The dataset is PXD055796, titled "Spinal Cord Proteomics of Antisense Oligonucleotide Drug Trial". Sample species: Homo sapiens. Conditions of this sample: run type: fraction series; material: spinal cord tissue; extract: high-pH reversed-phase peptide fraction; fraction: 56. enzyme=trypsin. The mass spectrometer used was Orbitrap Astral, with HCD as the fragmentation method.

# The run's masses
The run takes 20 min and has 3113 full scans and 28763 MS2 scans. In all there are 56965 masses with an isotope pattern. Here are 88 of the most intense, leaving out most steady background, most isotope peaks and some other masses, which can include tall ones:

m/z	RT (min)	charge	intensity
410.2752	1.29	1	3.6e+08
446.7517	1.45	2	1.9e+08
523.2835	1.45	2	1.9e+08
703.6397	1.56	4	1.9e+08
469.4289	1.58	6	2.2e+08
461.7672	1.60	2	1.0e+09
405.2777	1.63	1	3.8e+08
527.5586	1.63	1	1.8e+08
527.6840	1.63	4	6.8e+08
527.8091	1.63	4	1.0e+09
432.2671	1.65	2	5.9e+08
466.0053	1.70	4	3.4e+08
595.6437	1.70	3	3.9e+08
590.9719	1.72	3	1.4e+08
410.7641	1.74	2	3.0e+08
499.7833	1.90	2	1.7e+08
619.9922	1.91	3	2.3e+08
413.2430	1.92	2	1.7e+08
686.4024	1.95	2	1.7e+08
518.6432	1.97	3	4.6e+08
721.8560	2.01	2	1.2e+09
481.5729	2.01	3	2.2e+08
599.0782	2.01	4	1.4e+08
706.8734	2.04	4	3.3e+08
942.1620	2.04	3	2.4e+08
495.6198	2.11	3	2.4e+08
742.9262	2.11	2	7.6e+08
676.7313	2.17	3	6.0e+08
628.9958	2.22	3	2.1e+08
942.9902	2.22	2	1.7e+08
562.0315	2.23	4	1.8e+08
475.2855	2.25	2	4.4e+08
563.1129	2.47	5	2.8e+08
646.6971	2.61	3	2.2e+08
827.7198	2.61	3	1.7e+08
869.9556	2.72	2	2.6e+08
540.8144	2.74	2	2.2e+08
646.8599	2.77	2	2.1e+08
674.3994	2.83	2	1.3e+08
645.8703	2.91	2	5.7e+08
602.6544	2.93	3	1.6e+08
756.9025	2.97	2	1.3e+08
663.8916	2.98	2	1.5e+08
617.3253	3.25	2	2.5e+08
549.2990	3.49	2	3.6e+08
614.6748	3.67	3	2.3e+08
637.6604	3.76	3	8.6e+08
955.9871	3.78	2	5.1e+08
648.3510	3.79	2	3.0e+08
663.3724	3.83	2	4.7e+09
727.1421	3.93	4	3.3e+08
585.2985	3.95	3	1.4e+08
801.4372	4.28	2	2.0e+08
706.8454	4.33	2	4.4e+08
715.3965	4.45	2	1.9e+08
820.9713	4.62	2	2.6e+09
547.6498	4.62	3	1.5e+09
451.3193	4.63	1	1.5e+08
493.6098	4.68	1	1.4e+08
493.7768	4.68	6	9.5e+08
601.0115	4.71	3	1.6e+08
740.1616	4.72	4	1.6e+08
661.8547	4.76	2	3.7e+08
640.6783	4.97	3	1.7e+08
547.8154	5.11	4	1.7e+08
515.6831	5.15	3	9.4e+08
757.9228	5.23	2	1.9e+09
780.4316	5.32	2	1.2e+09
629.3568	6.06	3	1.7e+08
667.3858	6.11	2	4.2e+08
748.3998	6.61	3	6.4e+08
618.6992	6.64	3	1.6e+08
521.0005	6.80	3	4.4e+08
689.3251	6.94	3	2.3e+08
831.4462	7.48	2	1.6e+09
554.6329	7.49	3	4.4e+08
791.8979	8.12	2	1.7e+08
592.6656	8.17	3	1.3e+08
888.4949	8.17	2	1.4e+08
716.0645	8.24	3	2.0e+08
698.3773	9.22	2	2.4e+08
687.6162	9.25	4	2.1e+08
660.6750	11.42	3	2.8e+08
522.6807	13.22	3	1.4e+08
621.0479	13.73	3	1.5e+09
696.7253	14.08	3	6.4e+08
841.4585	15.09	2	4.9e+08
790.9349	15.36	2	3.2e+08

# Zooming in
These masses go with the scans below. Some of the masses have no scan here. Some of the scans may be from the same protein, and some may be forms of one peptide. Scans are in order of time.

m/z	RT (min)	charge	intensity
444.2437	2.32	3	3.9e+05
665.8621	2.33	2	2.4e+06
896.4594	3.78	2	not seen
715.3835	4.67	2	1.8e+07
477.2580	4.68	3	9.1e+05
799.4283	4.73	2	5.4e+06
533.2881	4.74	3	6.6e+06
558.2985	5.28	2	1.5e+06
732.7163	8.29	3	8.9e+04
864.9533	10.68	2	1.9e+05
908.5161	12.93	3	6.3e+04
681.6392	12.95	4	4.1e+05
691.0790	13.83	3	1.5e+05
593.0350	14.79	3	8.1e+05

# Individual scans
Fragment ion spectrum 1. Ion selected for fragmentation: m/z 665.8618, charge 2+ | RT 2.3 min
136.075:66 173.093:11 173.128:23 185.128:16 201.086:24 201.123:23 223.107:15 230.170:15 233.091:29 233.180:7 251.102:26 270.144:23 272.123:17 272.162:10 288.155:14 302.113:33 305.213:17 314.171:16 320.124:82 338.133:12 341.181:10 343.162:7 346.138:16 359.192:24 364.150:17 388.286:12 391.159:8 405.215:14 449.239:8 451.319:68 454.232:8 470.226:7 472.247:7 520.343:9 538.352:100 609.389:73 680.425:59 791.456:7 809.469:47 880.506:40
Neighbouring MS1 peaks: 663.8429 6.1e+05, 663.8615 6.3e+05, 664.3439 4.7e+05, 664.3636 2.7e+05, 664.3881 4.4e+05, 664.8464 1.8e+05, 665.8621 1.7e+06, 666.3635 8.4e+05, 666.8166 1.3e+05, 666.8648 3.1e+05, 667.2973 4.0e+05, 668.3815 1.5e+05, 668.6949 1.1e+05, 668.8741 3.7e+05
Hits:
#1 YSSLAEAASK[TMTpro]: secure, 99%
Identified fragments:
  136.075 immonium Y
  173.093 int AE-CO
  173.128 int SL-CO
  185.128 int LA
  201.086 int AE
  201.123 int SL
  223.107 a2
  233.091 b2-H2O
  251.102 b2
  270.144 int SSL-H2O
  272.123 int AEA
  272.162 int SLA
  288.155 int SSL
  305.213 whole tag
  314.171 int LAE
  320.124 b3-H2O
  338.133 b3
  343.162 int AEAA
  359.192 int SSLA
  451.319 y1
  520.343 y2-H2O
  538.352 y2
  609.389 y3
  680.425 y4
  791.456 y5-H2O
  809.469 y5
  880.506 y6

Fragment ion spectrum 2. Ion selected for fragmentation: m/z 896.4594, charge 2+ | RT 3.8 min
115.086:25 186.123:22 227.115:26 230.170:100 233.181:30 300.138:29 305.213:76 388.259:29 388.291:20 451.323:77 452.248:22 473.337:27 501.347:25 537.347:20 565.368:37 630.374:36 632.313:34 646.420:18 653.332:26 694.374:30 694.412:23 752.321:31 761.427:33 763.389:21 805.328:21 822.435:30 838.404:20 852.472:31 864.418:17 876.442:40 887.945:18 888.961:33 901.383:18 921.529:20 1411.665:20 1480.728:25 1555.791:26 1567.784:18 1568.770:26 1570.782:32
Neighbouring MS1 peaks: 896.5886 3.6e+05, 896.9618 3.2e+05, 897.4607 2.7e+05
Hits:
#1 [TMTpro]-M[Oxidation]IEMDGTENK[TMTpro]: secure, 99%
Identified fragments:
  305.213 whole tag
  451.323 y1
  452.248 b1
  537.347 a2
  565.368 y2
  694.374 b3
  694.412 y3
  852.472 y5
  876.442 b5-CH4SO
  887.945 p-NH3(2+)

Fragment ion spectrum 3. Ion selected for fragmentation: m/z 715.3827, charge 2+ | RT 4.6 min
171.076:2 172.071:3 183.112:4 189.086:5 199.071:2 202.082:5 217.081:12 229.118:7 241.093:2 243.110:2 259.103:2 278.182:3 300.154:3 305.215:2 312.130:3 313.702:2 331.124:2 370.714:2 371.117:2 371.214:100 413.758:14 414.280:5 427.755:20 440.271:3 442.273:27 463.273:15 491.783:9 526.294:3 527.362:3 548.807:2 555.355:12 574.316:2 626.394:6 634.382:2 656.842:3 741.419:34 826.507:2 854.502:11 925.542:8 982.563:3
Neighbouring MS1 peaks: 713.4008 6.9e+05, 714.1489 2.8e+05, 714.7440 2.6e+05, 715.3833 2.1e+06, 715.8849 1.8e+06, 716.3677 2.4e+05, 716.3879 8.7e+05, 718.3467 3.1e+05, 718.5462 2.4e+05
Hits:
#1 [TMTpro]-HIADLAGNSEV: secure, 99%
Identified fragments:
  172.071 int GN
  189.086 int SE-CO
  199.071 int SE-H2O
  202.082 int NS
  217.081 int SE
  229.118 y2-H2O
  241.093 int GNS-H2O
  243.110 int AGN
  259.103 int GNS
  300.154 int IAD
  305.215 whole tag
  331.124 int NSE
  414.280 a1
  427.755 b5(2+)
  442.273 b1
  463.273 b6(2+)
  491.783 b7(2+)
  527.362 a2
  548.807 b8(2+)
  555.355 b2
  626.394 b3
  656.842 b10(2+)
  741.419 b4
  826.507 a5
  854.502 b5
  925.542 b6
  982.563 b7

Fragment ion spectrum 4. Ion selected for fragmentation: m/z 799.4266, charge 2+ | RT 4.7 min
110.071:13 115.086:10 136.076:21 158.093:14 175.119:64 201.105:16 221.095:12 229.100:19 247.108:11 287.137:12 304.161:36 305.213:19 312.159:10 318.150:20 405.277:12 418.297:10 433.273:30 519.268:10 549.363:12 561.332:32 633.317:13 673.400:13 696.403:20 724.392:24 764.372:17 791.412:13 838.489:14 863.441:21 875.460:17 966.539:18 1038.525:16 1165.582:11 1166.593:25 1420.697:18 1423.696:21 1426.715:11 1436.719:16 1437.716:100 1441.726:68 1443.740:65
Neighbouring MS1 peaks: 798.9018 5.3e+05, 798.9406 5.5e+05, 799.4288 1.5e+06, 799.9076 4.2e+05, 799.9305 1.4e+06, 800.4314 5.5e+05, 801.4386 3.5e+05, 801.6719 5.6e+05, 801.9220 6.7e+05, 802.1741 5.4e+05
Hits:
#1 [TMTpro]-QQYLQSIEER: secure, 99%
Identified fragments:
  136.076 immonium Y
  158.093 y1-NH3
  175.119 y1
  287.137 y2-NH3
  304.161 y2
  305.213 whole tag
  405.277 a1
  433.273 b1
  519.268 y8(2+)
  561.332 b2
  633.317 y5
  696.403 a3
  724.392 b3
  1165.582 y9

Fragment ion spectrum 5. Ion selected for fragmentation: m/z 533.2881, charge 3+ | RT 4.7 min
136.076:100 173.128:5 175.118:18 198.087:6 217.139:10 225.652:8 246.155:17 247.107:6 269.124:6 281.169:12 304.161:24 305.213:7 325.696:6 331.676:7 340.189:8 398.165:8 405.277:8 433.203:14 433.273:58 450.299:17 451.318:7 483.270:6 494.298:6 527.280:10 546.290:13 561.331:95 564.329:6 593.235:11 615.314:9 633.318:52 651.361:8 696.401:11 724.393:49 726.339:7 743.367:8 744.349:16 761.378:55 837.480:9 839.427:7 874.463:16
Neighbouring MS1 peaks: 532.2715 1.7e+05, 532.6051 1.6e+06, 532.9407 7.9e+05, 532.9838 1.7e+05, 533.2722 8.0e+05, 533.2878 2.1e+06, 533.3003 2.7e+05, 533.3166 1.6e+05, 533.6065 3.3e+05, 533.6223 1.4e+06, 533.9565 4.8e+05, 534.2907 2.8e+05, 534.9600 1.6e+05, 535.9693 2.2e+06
Same neutral mass as scan 4, in a different charge state and at about the same time. Recurring here: that scan's b1, b2, b3, y1, y2 and y5.
Hits:
#1 [TMTpro]-QQYLQSIEER: secure, 99%
Identified fragments:
  136.076 immonium Y
  175.118 y1
  304.161 y2
  305.213 whole tag
  405.277 a1
  433.203 y3
  433.273 b1
  527.280 p-H2O(3+)
  546.290 y4
  561.331 b2
  615.314 y5-H2O
  633.318 y5
  696.401 a3
  724.393 b3
  743.367 y6-H2O
  744.349 y6-NH3
  761.378 y6
  837.480 b4
  874.463 y7

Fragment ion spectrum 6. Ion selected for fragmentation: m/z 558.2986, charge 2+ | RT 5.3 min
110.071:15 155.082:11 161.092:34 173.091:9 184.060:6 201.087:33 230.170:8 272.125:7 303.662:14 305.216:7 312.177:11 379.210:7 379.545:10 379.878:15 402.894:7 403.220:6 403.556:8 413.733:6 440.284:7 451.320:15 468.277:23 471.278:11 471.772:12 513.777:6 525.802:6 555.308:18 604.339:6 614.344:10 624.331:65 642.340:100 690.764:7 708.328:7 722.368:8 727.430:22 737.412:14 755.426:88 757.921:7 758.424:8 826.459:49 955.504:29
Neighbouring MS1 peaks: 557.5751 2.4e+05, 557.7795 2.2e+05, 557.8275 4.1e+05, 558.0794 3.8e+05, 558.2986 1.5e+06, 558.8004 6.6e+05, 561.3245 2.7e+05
Hits:
#1 [TMTpro]-YSSLAEAA: secure, 99%
Identified fragments:
  161.092 y2
  173.091 int AE-CO
  201.087 int AE
  272.125 y3-H2O
  305.216 whole tag
  440.284 a1
  468.277 b1
  555.308 b2
  614.344 a3
  624.331 b3-H2O
  642.340 b3
  727.430 a4
  737.412 b4-H2O
  755.426 b4
  826.459 b5
  955.504 b6

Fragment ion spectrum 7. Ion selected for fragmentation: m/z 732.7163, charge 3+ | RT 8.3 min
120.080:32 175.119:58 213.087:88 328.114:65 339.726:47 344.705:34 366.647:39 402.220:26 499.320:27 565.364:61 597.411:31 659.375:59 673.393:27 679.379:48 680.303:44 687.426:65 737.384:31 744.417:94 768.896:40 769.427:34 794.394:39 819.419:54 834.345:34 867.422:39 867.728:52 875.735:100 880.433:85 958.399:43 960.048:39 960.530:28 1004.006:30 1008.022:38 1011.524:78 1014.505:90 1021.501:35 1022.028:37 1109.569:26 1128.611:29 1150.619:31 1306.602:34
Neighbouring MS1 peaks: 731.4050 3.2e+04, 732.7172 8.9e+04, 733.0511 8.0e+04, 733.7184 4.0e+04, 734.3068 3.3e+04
Hits:
#1 [TMTpro]-LM[Oxidation]GDEPDLDPDINK[TMTpro]: probable, 90%
Identified fragments:
  339.726 y3(2+)
  565.364 y2
  737.384 b4
  1014.505 b7-CH4SO
  1306.602 b9

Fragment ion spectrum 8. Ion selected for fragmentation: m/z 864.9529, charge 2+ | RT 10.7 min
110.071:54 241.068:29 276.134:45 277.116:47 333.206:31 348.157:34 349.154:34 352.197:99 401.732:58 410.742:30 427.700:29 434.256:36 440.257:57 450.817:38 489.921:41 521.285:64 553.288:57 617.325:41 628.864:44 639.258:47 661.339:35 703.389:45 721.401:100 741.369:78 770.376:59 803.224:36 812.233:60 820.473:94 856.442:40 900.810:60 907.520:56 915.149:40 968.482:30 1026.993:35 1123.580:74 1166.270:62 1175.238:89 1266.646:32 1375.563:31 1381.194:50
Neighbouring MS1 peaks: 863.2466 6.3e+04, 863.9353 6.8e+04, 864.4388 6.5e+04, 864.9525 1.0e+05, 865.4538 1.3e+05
Hits:
#1 [TMTpro]-ESISVSSEQLAQF: secure, 99%
Identified fragments:
  276.134 y2-H2O
  277.116 y2-NH3
  348.157 y3-NH3
  434.256 b1
  521.285 b2
  703.389 b4-H2O
  721.401 b4
  820.473 b5
  856.442 p-NH3(2+)
  907.520 b6
  1123.580 b8

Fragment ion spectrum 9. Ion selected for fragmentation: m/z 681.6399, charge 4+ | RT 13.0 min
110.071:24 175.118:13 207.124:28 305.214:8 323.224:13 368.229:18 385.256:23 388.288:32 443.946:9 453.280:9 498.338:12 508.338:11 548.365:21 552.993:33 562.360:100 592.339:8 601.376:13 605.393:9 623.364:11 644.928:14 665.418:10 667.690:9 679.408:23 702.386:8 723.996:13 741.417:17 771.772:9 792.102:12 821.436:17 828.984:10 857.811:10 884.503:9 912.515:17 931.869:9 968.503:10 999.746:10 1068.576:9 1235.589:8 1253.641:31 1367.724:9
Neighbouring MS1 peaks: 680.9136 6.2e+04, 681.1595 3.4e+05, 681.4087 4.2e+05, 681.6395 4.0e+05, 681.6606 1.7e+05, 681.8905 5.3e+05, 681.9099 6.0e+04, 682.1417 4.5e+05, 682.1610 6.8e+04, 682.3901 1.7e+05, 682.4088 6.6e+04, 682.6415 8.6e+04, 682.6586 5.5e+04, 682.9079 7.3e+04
Hits:
#1 [TMTpro]-WTVK[TMTpro]PHIGEVFC[Carbamidomethyl]YLPLR: secure, 99%
Identified fragments:
  110.071 immonium H
  175.118 y1
  305.214 whole tag
  368.229 y3-NH3
  385.256 y3
  453.280 b6(3+)
  498.338 y4
  552.993 b9(3+)
  562.360 b4(2+)
  592.339 b2
  679.408 b6(2+)
  821.436 y6
  828.984 b9(2+)
  968.503 y7
  1253.641 y10

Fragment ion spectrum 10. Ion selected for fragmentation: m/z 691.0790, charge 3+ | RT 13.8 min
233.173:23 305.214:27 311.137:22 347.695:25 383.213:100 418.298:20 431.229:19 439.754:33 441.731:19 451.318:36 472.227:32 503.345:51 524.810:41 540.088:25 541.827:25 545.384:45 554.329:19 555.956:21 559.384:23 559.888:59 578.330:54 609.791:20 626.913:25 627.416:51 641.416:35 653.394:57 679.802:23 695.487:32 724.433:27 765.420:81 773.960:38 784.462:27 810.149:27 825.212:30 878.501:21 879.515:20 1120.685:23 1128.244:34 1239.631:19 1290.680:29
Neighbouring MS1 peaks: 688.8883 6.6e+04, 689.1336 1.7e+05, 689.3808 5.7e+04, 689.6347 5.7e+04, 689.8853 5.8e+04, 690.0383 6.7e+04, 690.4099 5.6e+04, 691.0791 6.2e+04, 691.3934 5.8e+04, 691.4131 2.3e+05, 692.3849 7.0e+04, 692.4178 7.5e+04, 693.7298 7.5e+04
Hits:
#1 [TMTpro]-FGANAILGVSLAVCK[TMTpro]: probable, 90%
Identified fragments:
  305.214 whole tag
  451.318 y1
  554.329 y2
  653.394 y3
  724.433 y4
  765.420 b5
  878.501 b6

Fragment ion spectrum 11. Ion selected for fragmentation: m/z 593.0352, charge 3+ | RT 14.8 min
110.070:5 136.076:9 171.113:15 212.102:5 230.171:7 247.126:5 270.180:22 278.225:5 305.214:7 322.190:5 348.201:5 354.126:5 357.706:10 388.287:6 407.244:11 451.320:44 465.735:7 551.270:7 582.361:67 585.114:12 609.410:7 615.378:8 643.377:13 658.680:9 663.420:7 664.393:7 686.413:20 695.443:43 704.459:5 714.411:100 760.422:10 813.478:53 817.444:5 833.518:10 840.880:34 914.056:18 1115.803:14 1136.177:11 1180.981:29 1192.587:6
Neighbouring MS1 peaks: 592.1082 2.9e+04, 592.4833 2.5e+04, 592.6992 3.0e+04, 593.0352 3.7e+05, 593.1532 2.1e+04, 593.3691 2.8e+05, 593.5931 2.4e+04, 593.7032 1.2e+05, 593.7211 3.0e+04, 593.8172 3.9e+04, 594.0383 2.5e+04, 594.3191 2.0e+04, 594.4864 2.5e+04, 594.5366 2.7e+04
Hits:
#1 [TMTpro]-AD[Dehydrated]GLAVIGVLMK[TMTpro]: probable, 85%
Identified fragments:
  171.113 int GL
  270.180 int VIG
  305.214 whole tag
  451.320 y1
  582.361 y2
  615.378 a4
  643.377 b4
  686.413 a5
  695.443 y3
  714.411 b5
  813.478 b6

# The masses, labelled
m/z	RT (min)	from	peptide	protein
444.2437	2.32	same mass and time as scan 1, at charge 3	YSSLAEAASK[TMTpro]	CA1
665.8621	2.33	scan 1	YSSLAEAASK[TMTpro]	CA1
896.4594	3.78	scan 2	[TMTpro]-M[Oxidation]IEMDGTENK[TMTpro]	ENO1
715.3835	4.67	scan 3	[TMTpro]-HIADLAGNSEV	ENO1
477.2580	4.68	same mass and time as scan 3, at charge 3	[TMTpro]-HIADLAGNSEV	ENO1
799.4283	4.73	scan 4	[TMTpro]-QQYLQSIEER	SDHB
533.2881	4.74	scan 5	[TMTpro]-QQYLQSIEER	SDHB
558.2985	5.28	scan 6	[TMTpro]-YSSLAEAA	CA1
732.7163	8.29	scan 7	[TMTpro]-LM[Oxidation]GDEPDLDPDINK[TMTpro]	USP9X (or a close relative)
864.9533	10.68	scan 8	[TMTpro]-ESISVSSEQLAQF	CA1
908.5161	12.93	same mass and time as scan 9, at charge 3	[TMTpro]-WTVK[TMTpro]PHIGEVFC[Carbamidomethyl]YLPLR	SACS
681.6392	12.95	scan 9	[TMTpro]-WTVK[TMTpro]PHIGEVFC[Carbamidomethyl]YLPLR	SACS
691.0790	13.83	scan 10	[TMTpro]-FGANAILGVSLAVCK[TMTpro]	ENO1 (or a close relative)
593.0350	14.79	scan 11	[TMTpro]-AD[Dehydrated]GLAVIGVLMK[TMTpro]	CA1

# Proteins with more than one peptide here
- Scans 1, 6, 8 and 11: 4 peptides of Carbonic anhydrase 1 (CA1, P00915). These scans cover residues 129-150 and 215-227 of its 261 residues.
- Scans 2, 3 and 10: 3 peptides of Alpha-enolase (ENO1, P06733). These scans cover residues 94-103, 106-120 and 133-143 of its 434 residues. 1 of the peptides could also come from a close relative.